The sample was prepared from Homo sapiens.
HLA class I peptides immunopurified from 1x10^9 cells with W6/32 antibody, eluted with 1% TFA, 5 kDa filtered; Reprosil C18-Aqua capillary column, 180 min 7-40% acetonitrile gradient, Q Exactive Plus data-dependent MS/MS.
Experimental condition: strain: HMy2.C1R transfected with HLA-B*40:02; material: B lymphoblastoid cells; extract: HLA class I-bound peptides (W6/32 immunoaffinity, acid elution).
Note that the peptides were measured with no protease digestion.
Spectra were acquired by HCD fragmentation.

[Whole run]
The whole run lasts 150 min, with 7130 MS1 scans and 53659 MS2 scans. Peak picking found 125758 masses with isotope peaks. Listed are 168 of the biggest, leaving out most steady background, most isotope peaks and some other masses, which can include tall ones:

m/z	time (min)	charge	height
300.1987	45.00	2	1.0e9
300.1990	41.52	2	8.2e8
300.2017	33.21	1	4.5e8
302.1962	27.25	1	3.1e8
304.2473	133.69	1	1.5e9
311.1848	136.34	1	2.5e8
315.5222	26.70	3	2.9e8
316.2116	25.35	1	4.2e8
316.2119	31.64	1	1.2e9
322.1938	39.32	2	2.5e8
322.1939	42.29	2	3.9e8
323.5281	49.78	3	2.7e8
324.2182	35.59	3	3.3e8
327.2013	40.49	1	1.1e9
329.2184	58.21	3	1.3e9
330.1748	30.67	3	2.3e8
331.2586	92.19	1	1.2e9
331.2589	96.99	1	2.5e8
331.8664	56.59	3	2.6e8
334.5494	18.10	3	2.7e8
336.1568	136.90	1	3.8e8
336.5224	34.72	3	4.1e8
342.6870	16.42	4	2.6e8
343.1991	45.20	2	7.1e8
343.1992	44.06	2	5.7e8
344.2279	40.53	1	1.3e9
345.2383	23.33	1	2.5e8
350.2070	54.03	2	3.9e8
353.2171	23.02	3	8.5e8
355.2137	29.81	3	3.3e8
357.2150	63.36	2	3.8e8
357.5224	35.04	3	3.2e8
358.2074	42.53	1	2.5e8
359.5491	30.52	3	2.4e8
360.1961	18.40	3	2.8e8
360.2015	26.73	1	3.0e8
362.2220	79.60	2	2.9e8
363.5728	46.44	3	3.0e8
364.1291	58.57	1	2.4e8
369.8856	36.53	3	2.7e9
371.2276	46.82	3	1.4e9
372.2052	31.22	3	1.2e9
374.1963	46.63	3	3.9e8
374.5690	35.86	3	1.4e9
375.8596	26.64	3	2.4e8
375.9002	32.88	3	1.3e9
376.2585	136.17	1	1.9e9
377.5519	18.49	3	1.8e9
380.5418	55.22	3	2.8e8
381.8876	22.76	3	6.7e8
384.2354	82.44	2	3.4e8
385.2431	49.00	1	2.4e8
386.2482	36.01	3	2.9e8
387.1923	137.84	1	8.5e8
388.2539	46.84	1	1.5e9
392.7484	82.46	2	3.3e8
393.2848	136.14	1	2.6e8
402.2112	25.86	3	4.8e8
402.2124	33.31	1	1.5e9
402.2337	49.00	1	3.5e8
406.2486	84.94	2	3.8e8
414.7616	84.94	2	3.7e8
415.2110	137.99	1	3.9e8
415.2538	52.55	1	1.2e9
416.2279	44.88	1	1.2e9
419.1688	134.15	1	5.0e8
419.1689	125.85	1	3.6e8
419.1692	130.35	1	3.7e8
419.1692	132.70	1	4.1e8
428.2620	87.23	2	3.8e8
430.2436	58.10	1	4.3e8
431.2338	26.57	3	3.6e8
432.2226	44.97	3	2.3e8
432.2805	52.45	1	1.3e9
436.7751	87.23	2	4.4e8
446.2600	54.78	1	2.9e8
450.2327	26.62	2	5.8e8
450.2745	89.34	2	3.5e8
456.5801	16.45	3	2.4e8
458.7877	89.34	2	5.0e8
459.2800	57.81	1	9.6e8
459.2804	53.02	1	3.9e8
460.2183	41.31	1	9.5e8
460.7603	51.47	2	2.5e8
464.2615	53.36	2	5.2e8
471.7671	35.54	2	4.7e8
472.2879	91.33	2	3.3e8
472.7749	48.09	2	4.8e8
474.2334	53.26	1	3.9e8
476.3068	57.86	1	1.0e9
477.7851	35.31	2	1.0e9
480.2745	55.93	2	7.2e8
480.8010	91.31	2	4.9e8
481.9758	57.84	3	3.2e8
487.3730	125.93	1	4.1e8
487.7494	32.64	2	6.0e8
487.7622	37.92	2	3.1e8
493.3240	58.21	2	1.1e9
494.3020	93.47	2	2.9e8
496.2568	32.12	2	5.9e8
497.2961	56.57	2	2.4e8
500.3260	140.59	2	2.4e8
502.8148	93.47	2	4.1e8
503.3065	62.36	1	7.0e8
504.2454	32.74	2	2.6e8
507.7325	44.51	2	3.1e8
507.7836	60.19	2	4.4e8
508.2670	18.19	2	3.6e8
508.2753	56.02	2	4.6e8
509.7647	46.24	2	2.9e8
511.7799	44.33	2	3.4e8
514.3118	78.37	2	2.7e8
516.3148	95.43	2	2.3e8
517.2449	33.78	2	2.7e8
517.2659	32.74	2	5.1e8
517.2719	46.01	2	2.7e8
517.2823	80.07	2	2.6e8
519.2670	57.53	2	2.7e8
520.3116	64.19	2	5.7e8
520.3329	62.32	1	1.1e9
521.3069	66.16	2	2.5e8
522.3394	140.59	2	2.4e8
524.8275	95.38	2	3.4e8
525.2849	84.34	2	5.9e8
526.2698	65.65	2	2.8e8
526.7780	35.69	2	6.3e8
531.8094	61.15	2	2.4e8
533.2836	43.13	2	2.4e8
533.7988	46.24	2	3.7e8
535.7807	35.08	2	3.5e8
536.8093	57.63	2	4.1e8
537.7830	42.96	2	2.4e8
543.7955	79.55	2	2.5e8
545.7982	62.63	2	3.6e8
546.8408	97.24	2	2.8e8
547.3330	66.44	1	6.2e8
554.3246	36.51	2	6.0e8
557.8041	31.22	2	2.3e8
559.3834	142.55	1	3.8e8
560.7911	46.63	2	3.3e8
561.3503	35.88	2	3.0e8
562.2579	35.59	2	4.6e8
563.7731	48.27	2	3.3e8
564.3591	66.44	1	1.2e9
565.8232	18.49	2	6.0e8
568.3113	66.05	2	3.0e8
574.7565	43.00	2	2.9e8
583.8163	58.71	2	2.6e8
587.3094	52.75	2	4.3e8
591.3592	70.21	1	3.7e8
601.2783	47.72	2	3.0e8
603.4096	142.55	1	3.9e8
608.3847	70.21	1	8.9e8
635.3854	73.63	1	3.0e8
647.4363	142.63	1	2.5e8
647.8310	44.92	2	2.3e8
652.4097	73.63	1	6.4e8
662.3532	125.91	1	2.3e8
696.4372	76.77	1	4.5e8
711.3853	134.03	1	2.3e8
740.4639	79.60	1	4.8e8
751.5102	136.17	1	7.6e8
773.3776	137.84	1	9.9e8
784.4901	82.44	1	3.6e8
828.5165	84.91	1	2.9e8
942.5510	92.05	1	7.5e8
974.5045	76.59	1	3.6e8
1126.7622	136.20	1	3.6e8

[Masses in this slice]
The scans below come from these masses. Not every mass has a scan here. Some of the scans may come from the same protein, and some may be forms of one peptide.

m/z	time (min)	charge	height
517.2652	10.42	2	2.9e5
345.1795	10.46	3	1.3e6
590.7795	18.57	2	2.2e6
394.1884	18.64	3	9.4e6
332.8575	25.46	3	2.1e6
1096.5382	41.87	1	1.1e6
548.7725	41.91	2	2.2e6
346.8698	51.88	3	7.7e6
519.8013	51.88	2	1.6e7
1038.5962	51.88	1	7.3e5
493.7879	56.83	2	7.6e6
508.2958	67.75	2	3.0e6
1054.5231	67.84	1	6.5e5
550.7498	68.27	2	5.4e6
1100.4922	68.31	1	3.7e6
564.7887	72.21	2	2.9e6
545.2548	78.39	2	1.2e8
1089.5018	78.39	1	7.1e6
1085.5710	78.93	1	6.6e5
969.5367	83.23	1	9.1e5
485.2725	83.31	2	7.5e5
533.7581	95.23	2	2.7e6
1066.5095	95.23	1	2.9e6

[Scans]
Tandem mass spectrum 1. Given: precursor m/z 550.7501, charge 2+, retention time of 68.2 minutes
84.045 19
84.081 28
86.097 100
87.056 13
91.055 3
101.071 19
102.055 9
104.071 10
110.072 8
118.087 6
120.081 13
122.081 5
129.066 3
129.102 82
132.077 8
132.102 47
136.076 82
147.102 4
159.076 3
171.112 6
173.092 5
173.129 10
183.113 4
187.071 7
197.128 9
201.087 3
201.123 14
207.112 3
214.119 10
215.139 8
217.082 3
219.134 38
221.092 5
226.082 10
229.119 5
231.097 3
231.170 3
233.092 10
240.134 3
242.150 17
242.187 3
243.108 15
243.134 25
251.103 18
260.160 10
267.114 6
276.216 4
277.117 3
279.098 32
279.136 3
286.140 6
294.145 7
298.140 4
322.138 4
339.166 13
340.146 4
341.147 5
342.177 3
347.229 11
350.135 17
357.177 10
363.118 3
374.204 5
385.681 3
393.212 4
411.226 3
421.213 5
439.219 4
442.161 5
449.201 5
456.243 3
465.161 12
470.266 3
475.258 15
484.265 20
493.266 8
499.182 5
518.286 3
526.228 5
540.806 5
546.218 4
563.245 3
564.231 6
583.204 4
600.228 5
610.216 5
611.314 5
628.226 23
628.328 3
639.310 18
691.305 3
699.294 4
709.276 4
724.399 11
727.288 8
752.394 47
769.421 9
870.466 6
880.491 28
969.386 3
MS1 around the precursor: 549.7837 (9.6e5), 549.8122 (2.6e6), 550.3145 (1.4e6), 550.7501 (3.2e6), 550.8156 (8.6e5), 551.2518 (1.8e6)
Labelled peaks: 132.102 [y1], 260.160 [y2], 374.204 [y3], 279.098 [b2], 442.161 [b3], 499.182 [b4], 628.226 [b5], 727.288 [b6], 969.386 [b8], 242.150 [y2-H2O], 243.134 [y2-NH3], 357.177 [y3-NH3], 456.243 [y4-NH3], 610.216 [b5-H2O], 709.276 [b6-H2O], 251.103 [a2], 600.228 [a5], 699.294 [a6], 286.140 [GEV internal], 342.177 [VNQ internal], 350.135 [YGE internal], 449.201 [YGEV internal], 465.161 [DYGE internal], 84.045 [Imm-E-H2O], 86.097 [Imm-L/I], 87.056 [Imm-N], 101.071 [Imm-Q], 102.055 [Imm-E], 136.076 [Imm-Y]
Proposed sequence: YDYGEVNQL - 0.99
From: Sestrin-2 (SESN2, P58004) (or a close relative)

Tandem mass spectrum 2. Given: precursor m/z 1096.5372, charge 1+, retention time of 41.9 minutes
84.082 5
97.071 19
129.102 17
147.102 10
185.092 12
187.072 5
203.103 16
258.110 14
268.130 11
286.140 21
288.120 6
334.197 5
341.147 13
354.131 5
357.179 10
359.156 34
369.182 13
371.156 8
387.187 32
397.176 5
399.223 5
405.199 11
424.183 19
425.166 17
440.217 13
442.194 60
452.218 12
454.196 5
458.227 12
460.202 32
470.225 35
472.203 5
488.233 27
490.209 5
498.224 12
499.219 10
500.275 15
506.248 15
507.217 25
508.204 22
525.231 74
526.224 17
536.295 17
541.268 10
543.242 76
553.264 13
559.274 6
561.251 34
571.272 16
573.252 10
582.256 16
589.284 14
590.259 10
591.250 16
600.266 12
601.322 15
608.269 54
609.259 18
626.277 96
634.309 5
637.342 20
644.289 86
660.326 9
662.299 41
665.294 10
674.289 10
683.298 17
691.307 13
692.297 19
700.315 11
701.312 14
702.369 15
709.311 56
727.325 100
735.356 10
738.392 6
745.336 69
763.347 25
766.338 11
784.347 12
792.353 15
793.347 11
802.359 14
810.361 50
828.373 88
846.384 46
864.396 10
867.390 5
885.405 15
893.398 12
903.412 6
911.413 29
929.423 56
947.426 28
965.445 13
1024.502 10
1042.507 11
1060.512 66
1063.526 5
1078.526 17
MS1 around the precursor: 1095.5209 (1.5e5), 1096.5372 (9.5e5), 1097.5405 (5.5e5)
Labelled peaks: 334.197 [y3], 536.295 [y5], 637.342 [y6], 738.392 [y7], 187.072 [b2], 258.110 [b3], 359.156 [b4], 460.202 [b5], 561.251 [b6], 662.299 [b7], 763.347 [b8], 864.396 [b9], 965.445 [b10], 442.194 [b5-H2O], 543.242 [b6-H2O], 644.289 [b7-H2O], 745.336 [b8-H2O], 846.384 [b9-H2O], 947.426 [b10-H2O], 634.309 [a7], 735.356 [a8], 1078.526 [prec-H2O], 405.199 [TTTT internal]
Proposed sequence: GEATTTTTTTL - 0.99
From: Y-box-binding protein 3 (YBX3, P16989)

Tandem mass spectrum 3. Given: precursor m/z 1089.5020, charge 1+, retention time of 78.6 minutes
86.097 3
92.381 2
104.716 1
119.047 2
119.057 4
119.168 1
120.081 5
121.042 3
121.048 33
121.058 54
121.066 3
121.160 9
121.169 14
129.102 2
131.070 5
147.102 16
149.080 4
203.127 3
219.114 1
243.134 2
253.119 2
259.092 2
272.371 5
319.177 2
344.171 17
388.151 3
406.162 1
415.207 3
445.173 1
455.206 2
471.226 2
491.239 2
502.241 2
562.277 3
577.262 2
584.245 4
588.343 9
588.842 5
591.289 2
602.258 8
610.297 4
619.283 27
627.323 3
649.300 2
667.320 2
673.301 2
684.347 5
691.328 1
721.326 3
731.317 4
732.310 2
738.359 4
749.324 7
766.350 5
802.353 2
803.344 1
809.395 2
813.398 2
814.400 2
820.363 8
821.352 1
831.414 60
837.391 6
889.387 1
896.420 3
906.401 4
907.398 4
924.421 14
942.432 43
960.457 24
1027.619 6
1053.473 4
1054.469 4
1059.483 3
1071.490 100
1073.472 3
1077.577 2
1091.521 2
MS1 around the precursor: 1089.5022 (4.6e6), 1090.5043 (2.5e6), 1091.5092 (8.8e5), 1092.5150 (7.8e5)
Labelled peaks: 253.119 [y2], 471.226 [y4], 627.323 [y5], 684.347 [y6], 831.414 [y7], 960.457 [y8], 259.092 [b2], 406.162 [b3], 619.283 [b5], 766.350 [b6], 837.391 [b7], 924.421 [b8], 610.297 [y5-NH3], 667.320 [y6-NH3], 813.398 [y7-H2O], 445.173 [b4-H2O], 602.258 [b5-NH3], 749.324 [b6-NH3], 820.363 [b7-NH3], 907.398 [b8-NH3], 591.289 [a5], 738.359 [a6], 809.395 [a7], 896.420 [a8], 1071.490 [prec-H2O], 219.114 [FA internal], 120.081 [Imm-F]
Proposed sequence: EEFGRFASF - 0.99
From: HLA class II histocompatibility antigen, DR alpha chain (HLA-DRA, P01903)

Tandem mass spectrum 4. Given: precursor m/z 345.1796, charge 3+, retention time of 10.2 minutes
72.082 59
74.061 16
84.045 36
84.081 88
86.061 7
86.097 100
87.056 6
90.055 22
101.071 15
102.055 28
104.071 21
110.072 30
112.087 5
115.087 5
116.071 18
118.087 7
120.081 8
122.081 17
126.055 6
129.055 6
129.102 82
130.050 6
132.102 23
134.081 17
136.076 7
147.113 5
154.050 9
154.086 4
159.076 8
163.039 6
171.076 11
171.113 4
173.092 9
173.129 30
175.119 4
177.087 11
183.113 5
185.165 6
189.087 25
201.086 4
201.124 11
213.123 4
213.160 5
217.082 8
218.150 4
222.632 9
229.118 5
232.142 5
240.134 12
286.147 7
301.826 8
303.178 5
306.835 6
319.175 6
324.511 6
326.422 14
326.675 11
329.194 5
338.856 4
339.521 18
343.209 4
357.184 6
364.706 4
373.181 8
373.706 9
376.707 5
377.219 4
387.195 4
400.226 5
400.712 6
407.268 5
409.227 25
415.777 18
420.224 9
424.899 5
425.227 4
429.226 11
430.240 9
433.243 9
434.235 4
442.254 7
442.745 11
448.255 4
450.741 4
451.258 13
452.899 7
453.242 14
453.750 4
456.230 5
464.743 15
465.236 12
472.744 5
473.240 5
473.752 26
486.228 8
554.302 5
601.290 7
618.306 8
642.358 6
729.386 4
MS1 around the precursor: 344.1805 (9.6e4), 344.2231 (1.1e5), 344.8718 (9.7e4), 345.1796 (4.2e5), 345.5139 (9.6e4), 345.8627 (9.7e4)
Labelled peaks: 90.055 [y1], 177.087 [y2], 433.243 [y4], 409.227 [y7++], 473.752 [y8++], 217.082 [b2], 373.181 [b3], 601.290 [b5], 729.386 [b6], 429.226 [b7++], 472.744 [b8++], 159.076 [y2-H2O], 400.226 [y7-H2O++], 400.712 [y7-NH3++], 464.743 [y8-H2O++], 465.236 [y8-NH3++], 420.224 [b7-H2O++], 189.087 [a2], 72.082 [Imm-V], 84.045 [Imm-E-H2O], 84.081 [Imm-K-NH3], 101.071 [Imm-Q], 102.055 [Imm-E], 112.087 [Imm-R-NH3]
Proposed sequence: SERVEKQSA - 0.99
From: SWI/SNF-related matrix-associated actin-dependent regulator of chromatin subfamily A member 2 (SMARCA2, P51531)

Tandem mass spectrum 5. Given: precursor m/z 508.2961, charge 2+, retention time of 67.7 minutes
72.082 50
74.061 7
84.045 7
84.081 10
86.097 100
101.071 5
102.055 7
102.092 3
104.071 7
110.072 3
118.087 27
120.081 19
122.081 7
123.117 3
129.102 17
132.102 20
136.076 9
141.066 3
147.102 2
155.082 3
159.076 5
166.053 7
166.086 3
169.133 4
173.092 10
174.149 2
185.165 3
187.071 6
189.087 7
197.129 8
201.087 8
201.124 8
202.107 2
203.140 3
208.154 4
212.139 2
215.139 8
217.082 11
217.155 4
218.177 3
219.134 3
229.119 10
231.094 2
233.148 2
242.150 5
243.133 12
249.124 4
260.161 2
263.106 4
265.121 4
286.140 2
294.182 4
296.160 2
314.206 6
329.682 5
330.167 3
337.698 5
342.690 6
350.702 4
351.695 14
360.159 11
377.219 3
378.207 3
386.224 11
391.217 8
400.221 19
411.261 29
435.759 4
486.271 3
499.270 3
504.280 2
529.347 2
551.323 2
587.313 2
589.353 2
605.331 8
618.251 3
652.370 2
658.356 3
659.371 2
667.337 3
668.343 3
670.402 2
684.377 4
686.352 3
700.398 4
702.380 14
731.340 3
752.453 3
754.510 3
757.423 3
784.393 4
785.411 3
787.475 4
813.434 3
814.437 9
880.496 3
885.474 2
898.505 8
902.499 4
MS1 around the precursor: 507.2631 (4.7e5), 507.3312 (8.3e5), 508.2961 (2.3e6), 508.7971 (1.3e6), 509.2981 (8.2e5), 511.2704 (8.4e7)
Labelled peaks: 118.087 [y1], 217.155 [y2], 314.206 [y3], 411.261 [y4], 659.371 [y6], 787.475 [y7], 902.499 [y8], 229.119 [b2], 504.280 [b4], 605.331 [b5], 702.380 [b6], 351.695 [b6++], 400.221 [b7++], 898.505 [b8], 885.474 [y8-NH3], 486.271 [b4-H2O], 587.313 [b5-H2O], 684.377 [b6-H2O], 342.690 [b6-H2O++], 391.217 [b7-H2O++], 880.496 [b8-H2O], 201.124 [a2], 169.133 [PV-CO internal], 197.129 [PV internal], 249.124 [FT internal], 294.182 [PPV internal], 296.160 [TPP internal], 377.219 [KFT internal], 72.082 [Imm-V], 74.061 [Imm-T], 84.081 [Imm-K-NH3], 86.097 [Imm-L/I], 120.081 [Imm-F]
Proposed sequence: IDKFTPPVV - 0.99
From: HLA class II histocompatibility antigen, DR alpha chain (HLA-DRA, P01903)

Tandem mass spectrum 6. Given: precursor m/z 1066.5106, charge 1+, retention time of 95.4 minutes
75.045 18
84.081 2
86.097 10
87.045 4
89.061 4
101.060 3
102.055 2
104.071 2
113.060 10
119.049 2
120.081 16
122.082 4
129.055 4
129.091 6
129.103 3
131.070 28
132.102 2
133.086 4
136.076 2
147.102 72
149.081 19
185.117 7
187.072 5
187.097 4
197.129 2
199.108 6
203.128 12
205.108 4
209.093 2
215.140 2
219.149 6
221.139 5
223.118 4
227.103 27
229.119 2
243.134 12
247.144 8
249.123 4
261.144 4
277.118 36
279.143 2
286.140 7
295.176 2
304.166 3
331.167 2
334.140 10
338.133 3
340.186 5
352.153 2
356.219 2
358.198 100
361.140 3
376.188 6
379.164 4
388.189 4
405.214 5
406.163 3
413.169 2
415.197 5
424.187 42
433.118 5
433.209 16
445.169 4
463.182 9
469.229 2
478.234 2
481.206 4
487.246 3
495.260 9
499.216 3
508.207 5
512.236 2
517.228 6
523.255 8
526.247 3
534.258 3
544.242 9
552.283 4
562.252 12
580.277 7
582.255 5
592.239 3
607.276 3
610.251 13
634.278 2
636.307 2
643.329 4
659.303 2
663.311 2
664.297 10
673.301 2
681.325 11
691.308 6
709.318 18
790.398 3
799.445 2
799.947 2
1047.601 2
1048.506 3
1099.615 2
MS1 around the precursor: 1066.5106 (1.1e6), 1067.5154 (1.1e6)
Labelled peaks: 132.102 [y1], 261.144 [y2], 358.198 [y3], 643.329 [y6], 790.398 [y7], 277.118 [b2], 424.187 [b3], 523.255 [b4], 580.277 [b5], 709.318 [b6], 243.134 [y2-H2O], 340.186 [y3-H2O], 469.229 [y4-H2O], 526.247 [y5-H2O], 691.308 [b6-H2O], 249.123 [a2], 495.260 [a4], 552.283 [a5], 681.325 [a6], 1048.506 [prec-H2O], 286.140 [VGE internal], 304.166 [FVG internal], 376.188 [EFV internal], 413.169 [GEPE internal], 433.209 [EFVG internal], 86.097 [Imm-L/I], 102.055 [Imm-E], 120.081 [Imm-F]
Proposed sequence: FEFVGEPEL - 0.99
From: Oxidized purine nucleoside triphosphate hydrolase (NUDT1, P36639)

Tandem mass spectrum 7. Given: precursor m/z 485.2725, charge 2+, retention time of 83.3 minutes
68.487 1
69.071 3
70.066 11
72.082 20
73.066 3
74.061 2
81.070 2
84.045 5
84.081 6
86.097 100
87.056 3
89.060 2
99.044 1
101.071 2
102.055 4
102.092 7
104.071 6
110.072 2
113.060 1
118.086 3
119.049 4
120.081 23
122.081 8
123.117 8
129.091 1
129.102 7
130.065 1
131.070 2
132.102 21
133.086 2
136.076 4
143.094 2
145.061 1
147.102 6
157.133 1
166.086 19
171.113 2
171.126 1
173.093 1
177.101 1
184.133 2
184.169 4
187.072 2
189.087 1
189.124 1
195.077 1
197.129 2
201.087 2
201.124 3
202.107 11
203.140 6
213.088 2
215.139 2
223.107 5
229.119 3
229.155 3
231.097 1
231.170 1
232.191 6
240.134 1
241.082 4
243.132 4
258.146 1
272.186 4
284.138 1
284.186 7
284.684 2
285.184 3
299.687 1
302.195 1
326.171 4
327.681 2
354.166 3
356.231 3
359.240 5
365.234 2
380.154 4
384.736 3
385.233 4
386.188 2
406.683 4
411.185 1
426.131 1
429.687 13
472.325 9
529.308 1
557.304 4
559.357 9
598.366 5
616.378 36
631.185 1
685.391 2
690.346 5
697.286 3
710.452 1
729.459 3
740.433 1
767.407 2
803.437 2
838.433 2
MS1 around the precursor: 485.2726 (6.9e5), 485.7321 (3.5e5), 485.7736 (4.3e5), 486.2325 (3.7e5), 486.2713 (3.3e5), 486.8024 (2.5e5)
Labelled peaks: 132.102 [y1], 203.140 [y2], 359.240 [y3], 472.325 [y4], 559.357 [y5], 616.378 [y6], 729.459 [y7], 365.234 [y7++], 241.082 [b2], 354.166 [b3], 411.185 [b4], 767.407 [b7], 838.433 [b8], 598.366 [y6-H2O], 299.687 [y6-H2O++], 356.231 [y7-H2O++], 84.045 [a1], 213.088 [a2], 326.171 [a3], 145.061 [GS internal], 171.113 [IG internal], 201.124 [SL internal], 215.139 [EI-CO internal], 240.134 [IGS-H2O internal], 243.132 [EI internal], 258.146 [IGS internal], 86.097 [Imm-L/I], 101.071 [Imm-Q], 102.055 [Imm-E]
Proposed sequence: [-17.0265]-QEIGSLRAL - 0.99
From: F-box/LRR-repeat protein 14 (FBXL14, Q8N1E6)

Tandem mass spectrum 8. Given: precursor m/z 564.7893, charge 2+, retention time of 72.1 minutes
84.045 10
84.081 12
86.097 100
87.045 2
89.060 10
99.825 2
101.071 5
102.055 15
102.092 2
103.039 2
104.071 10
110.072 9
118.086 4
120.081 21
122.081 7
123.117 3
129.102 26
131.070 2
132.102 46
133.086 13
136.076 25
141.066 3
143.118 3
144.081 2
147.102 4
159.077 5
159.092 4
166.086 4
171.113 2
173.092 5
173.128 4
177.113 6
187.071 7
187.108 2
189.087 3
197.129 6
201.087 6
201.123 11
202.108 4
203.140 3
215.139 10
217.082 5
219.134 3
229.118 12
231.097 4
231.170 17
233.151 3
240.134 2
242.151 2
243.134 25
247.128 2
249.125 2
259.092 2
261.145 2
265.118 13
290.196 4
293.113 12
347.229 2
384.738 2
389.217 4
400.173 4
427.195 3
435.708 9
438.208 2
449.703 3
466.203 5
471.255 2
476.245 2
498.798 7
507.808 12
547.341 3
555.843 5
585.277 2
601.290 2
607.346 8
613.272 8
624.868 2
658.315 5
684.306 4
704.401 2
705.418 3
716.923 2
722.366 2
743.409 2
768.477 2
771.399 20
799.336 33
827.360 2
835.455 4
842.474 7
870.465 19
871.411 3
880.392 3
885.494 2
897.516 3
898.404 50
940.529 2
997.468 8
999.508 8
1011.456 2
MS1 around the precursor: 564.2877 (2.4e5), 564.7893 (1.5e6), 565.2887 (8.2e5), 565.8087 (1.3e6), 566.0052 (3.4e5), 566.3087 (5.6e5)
Labelled peaks: 132.102 [y1], 231.170 [y2], 201.087 [b2], 466.203 [b4], 613.272 [b5], 684.306 [b6], 799.336 [b7], 400.173 [b7++], 898.404 [b8], 449.703 [b8++], 997.468 [b9], 880.392 [b8-H2O], 173.092 [a2], 438.208 [a4], 585.277 [a5], 159.077 [AD-CO internal], 187.071 [AD internal], 84.045 [Imm-E-H2O], 86.097 [Imm-L/I], 101.071 [Imm-Q], 102.055 [Imm-E], 110.072 [Imm-H], 120.081 [Imm-F]
Proposed sequence: AEQHFADVVL - 0.99
From: Kelch-like protein 2 (KLHL2, O95198)
Likely also present: YELDPYKSL, 2+, precursor 564.29. Ions: 219.134 [y2], 293.113 [b2], 347.229 [y3], 607.346 [y5], 722.366 [y6], 835.455 [y7]

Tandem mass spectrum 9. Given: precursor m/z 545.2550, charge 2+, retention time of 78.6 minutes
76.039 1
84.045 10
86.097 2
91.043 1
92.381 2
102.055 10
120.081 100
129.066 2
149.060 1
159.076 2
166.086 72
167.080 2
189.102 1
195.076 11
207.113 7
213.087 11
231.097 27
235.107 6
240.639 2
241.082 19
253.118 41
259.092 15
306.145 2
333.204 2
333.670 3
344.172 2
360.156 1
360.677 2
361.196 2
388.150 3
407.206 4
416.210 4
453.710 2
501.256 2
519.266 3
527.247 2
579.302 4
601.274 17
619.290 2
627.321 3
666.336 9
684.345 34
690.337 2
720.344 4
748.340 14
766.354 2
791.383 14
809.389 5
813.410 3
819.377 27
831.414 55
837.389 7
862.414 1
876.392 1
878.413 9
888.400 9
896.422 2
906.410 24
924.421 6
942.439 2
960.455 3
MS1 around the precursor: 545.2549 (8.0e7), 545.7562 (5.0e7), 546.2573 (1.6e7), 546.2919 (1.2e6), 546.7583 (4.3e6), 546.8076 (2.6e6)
The same neutral mass as scan 3, at another charge and at about the same time. Shared peaks include that scan's b6, b7, b8, y2, y5, y6, y7 and y8.
Labelled peaks: 166.086 [y1], 253.118 [y2], 627.321 [y5], 684.345 [y6], 831.414 [y7], 416.210 [y7++], 960.455 [y8], 259.092 [b2], 619.290 [b5], 766.354 [b6], 837.389 [b7], 924.421 [b8], 235.107 [y2-H2O], 306.145 [y3-H2O], 666.336 [y6-H2O], 333.670 [y6-H2O++], 813.410 [y7-H2O], 407.206 [y7-H2O++], 942.439 [y8-H2O], 241.082 [b2-H2O], 388.150 [b3-H2O], 601.274 [b5-H2O], 748.340 [b6-H2O], 819.377 [b7-H2O], 906.410 [b8-H2O], 453.710 [b8-H2O++], 102.055 [a1], 231.097 [a2], 809.389 [a7], 896.422 [a8], 159.076 [AS internal], 361.196 [FGR internal], 84.045 [Imm-E-H2O], 120.081 [Imm-F]
Proposed sequence: EEFGRFASF - 0.99
From: HLA class II histocompatibility antigen, DR alpha chain (HLA-DRA, P01903)

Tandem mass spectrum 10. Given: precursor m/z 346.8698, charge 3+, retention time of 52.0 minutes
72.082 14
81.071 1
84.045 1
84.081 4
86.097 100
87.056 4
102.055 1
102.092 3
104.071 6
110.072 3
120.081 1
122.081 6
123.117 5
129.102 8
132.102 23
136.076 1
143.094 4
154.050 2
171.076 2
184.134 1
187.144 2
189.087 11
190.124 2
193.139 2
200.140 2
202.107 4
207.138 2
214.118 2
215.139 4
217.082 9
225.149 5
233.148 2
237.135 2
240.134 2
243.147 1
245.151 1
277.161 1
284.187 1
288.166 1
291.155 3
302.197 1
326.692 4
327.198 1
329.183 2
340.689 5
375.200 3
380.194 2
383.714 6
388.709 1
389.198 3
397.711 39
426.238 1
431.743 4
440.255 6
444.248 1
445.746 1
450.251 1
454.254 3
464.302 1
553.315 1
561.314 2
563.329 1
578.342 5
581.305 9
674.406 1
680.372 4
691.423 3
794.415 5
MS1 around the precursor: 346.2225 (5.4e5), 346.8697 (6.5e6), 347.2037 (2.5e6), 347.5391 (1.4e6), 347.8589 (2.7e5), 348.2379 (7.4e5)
Labelled peaks: 132.102 [y1], 217.082 [b2], 444.248 [b4], 581.305 [b5], 291.155 [b5++], 680.372 [b6], 340.689 [b6++], 794.415 [b7], 397.711 [b7++], 454.254 [b8++], 426.238 [b4-H2O], 388.709 [b7-H2O++], 389.198 [b7-NH3++], 189.087 [a2], 214.118 [VN internal], 237.135 [VH internal], 72.082 [Imm-V], 84.045 [Imm-E-H2O], 84.081 [Imm-K-NH3], 86.097 [Imm-L/I], 87.056 [Imm-N], 102.055 [Imm-E], 110.072 [Imm-H]
Proposed sequence: SEKVHVNLL - 0.99
From: Sestrin-2 (SESN2, P58004) (or a close relative)

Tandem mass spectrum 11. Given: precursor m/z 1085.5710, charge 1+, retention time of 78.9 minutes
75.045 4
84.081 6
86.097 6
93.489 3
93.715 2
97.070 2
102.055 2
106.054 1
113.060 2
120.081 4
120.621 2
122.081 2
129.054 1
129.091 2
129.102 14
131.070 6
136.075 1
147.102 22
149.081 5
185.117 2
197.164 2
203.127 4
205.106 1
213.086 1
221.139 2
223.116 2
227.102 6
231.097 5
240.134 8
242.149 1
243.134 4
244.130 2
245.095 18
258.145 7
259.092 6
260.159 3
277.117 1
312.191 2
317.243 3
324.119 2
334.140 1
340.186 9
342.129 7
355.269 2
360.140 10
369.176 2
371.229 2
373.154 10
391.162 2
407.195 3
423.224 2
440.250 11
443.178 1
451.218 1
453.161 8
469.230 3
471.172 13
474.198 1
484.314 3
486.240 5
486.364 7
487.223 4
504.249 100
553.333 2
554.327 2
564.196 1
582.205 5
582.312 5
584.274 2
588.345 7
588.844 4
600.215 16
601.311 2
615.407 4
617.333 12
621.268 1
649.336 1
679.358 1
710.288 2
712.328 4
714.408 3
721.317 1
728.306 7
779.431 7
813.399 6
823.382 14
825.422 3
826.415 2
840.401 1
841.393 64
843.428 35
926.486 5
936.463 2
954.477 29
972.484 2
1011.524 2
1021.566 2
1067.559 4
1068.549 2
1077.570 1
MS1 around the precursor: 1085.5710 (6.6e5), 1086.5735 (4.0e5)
Labelled peaks: 486.364 [y4], 615.407 [y5], 342.129 [b3], 471.172 [b4], 600.215 [b5], 728.306 [b6], 841.393 [b7], 954.477 [b8], 453.161 [b4-H2O], 582.205 [b5-H2O], 823.382 [b7-H2O], 936.463 [b8-H2O], 213.086 [a2], 443.178 [a4], 813.399 [a7], 926.486 [a8], 1067.559 [prec-H2O], 1068.549 [prec-NH3], 355.269 [KIL internal], 360.140 [ETE internal], 371.229 [EKI internal], 484.314 [EKIL internal], 84.081 [Imm-K-NH3], 86.097 [Imm-L/I], 102.055 [Imm-E]
Proposed sequence: [-17.0265]-QETEEKILL - 0.95
From: SWI/SNF-related matrix-associated actin-dependent regulator of chromatin subfamily A member 2 (SMARCA2, P51531)

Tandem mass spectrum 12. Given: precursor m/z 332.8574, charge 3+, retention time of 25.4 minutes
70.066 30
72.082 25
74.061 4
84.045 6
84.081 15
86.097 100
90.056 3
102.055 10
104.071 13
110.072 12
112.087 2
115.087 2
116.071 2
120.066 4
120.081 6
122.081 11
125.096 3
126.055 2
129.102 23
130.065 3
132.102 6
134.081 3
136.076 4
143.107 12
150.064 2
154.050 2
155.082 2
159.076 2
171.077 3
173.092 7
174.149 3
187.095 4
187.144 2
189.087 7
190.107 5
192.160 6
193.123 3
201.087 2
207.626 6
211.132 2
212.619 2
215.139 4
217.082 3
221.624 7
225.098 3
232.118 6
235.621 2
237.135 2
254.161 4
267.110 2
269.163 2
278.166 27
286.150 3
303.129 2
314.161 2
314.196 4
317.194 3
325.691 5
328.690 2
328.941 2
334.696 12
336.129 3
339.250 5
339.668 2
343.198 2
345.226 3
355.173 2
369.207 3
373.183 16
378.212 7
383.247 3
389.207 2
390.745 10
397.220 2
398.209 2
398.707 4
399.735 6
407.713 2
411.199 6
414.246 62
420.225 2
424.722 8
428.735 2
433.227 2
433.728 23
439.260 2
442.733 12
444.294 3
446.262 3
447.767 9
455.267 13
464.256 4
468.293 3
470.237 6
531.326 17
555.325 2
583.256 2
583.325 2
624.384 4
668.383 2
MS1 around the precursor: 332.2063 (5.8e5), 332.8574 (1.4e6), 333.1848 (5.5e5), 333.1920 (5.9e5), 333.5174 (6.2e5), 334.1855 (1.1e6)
Labelled peaks: 90.056 [y1], 317.194 [y3], 414.246 [y4], 207.626 [y4++], 624.384 [y6], 390.745 [y7++], 455.267 [y8++], 217.082 [b2], 373.183 [b3], 187.095 [b3++], 470.237 [b4], 235.621 [b4++], 583.325 [b5], 397.220 [y4-NH3], 446.262 [y8-H2O++], 355.173 [b3-H2O], 189.087 [a2], 555.325 [a5], 70.066 [Imm-P], 84.045 [Imm-E-H2O], 86.097 [Imm-L/I], 102.055 [Imm-E], 112.087 [Imm-R-NH3]
Proposed sequence: SERPLPRAA - 0.99
From: Sterol regulatory element-binding protein 1 (SREBF1, P36956)

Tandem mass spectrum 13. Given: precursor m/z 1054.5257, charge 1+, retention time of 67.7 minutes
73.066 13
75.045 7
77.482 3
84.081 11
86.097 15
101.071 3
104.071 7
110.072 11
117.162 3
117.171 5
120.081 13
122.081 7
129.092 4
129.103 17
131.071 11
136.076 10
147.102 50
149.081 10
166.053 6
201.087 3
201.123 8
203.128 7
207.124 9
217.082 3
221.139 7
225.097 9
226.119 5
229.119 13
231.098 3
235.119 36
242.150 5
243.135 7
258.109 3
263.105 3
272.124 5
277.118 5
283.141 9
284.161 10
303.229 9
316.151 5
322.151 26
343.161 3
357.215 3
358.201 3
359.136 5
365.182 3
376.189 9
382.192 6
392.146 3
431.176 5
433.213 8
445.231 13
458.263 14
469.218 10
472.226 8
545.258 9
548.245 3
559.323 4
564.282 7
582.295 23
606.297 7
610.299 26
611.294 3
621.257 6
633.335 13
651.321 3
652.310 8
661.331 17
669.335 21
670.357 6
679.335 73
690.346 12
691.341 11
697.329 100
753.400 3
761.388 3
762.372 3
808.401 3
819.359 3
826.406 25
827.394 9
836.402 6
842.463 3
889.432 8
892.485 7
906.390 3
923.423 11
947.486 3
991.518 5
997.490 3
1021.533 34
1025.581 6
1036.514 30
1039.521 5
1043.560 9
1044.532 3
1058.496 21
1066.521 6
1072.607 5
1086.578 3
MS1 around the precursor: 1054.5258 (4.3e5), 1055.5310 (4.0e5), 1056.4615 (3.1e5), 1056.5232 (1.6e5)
Labelled peaks: 358.201 [y3], 445.231 [y4], 582.295 [y5], 679.335 [y6], 826.406 [y7], 229.119 [b2], 376.189 [b3], 610.299 [b5], 697.329 [b6], 923.423 [b8], 243.135 [y2-H2O], 564.282 [y5-H2O], 661.331 [y6-H2O], 808.401 [y7-H2O], 201.123 [a2], 669.335 [a6], 1036.514 [prec-H2O], 322.151 [PHS internal], 469.218 [FPHS internal], 548.245 [PHSPE internal], 86.097 [Imm-L/I], 110.072 [Imm-H], 120.081 [Imm-F]
Proposed sequence: VEFPHSPEI - 0.99
From: Acyl-CoA-binding domain-containing protein 6 (ACBD6, Q9BR61)

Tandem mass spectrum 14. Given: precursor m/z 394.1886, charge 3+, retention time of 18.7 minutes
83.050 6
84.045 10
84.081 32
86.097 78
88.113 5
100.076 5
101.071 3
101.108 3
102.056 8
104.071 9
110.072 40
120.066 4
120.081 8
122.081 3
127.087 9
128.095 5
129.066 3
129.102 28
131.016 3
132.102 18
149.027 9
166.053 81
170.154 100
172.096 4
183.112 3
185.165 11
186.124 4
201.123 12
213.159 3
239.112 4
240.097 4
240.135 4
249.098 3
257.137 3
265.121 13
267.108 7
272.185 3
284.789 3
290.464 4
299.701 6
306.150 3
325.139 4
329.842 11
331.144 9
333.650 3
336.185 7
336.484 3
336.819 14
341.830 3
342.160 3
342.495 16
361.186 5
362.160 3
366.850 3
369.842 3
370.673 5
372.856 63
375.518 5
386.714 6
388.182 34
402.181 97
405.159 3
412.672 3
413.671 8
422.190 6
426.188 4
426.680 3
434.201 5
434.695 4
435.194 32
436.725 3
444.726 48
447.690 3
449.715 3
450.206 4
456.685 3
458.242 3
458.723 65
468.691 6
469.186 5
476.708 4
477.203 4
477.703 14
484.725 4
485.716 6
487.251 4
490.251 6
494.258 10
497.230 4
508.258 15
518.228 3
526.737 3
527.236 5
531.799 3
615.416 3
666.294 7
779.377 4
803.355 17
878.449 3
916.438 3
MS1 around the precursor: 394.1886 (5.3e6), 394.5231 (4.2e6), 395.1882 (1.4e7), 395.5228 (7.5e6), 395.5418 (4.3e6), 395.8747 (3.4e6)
Labelled peaks: 166.053 [y1], 265.121 [y2], 267.108 [b2], 666.294 [b5], 333.650 [b5++], 803.355 [b6], 402.181 [b6++], 916.438 [b7], 458.723 [b7++], 508.258 [b8++], 201.123 [y2-CH4SO], 249.098 [b2-H2O], 325.139 [b5-NH3++], 449.715 [b7-H2O++], 450.206 [b7-NH3++], 239.112 [a2], 372.856 [prec-CH4SO+++], 388.182 [prec-H2O+++], 84.045 [Imm-E-H2O], 86.097 [Imm-L/I], 102.056 [Imm-E], 110.072 [Imm-H]
Proposed sequence: HENREHLVM[+15.9949] - 0.99
From: Dual specificity protein kinase CLK3 (CLK3, P49761)

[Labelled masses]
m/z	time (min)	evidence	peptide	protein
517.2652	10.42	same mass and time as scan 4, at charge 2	SERVEKQSA	SMARCA2
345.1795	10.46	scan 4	SERVEKQSA	SMARCA2
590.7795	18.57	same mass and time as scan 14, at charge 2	HENREHLVM[+15.9949]	CLK3
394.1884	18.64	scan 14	HENREHLVM[+15.9949]	CLK3
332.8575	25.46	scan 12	SERPLPRAA	SREBF1
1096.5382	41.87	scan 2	GEATTTTTTTL	YBX3
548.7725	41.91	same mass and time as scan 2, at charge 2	GEATTTTTTTL	YBX3
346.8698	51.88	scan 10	SEKVHVNLL	SESN2 (or a close relative)
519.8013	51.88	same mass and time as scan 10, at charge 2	SEKVHVNLL	SESN2 (or a close relative)
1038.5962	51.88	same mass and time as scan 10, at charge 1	SEKVHVNLL	SESN2 (or a close relative)
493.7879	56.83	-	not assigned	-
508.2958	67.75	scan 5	IDKFTPPVV	HLA-DRA
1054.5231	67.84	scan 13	VEFPHSPEI	ACBD6
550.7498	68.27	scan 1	YDYGEVNQL	SESN2 (or a close relative)
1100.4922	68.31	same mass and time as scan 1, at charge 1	YDYGEVNQL	SESN2 (or a close relative)
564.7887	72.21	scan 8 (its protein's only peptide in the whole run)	AEQHFADVVL	KLHL2 (rests on one peptide)
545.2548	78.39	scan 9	EEFGRFASF	HLA-DRA
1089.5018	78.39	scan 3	EEFGRFASF	HLA-DRA
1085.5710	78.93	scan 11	[-17.0265]-QETEEKILL	SMARCA2
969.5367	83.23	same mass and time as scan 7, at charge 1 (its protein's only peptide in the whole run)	[-17.0265]-QEIGSLRAL	FBXL14 (rests on one peptide)
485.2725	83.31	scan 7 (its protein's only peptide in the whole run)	[-17.0265]-QEIGSLRAL	FBXL14 (rests on one peptide)
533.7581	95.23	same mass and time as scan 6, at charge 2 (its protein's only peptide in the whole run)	FEFVGEPEL	NUDT1 (rests on one peptide)
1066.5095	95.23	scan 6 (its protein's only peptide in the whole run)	FEFVGEPEL	NUDT1 (rests on one peptide)

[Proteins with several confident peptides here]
- Scans 1 and 10: 2 peptides of Sestrin-2 (SESN2, P58004). These scans cover residues 408-416 and 450-458 of its 480 residues. Each could also come from a close relative.
- Scans 3, 5 and 9: 2 peptides of HLA class II histocompatibility antigen, DR alpha chain (HLA-DRA, P01903). These scans cover residues 71-79 and 134-142 of its 254 residues.
- Scans 4 and 11: 2 peptides of SWI/SNF-related matrix-associated actin-dependent regulator of chromatin subfamily A member 2 (SMARCA2, P51531). These scans cover residues 654-662 and 709-717 of its 1590 residues.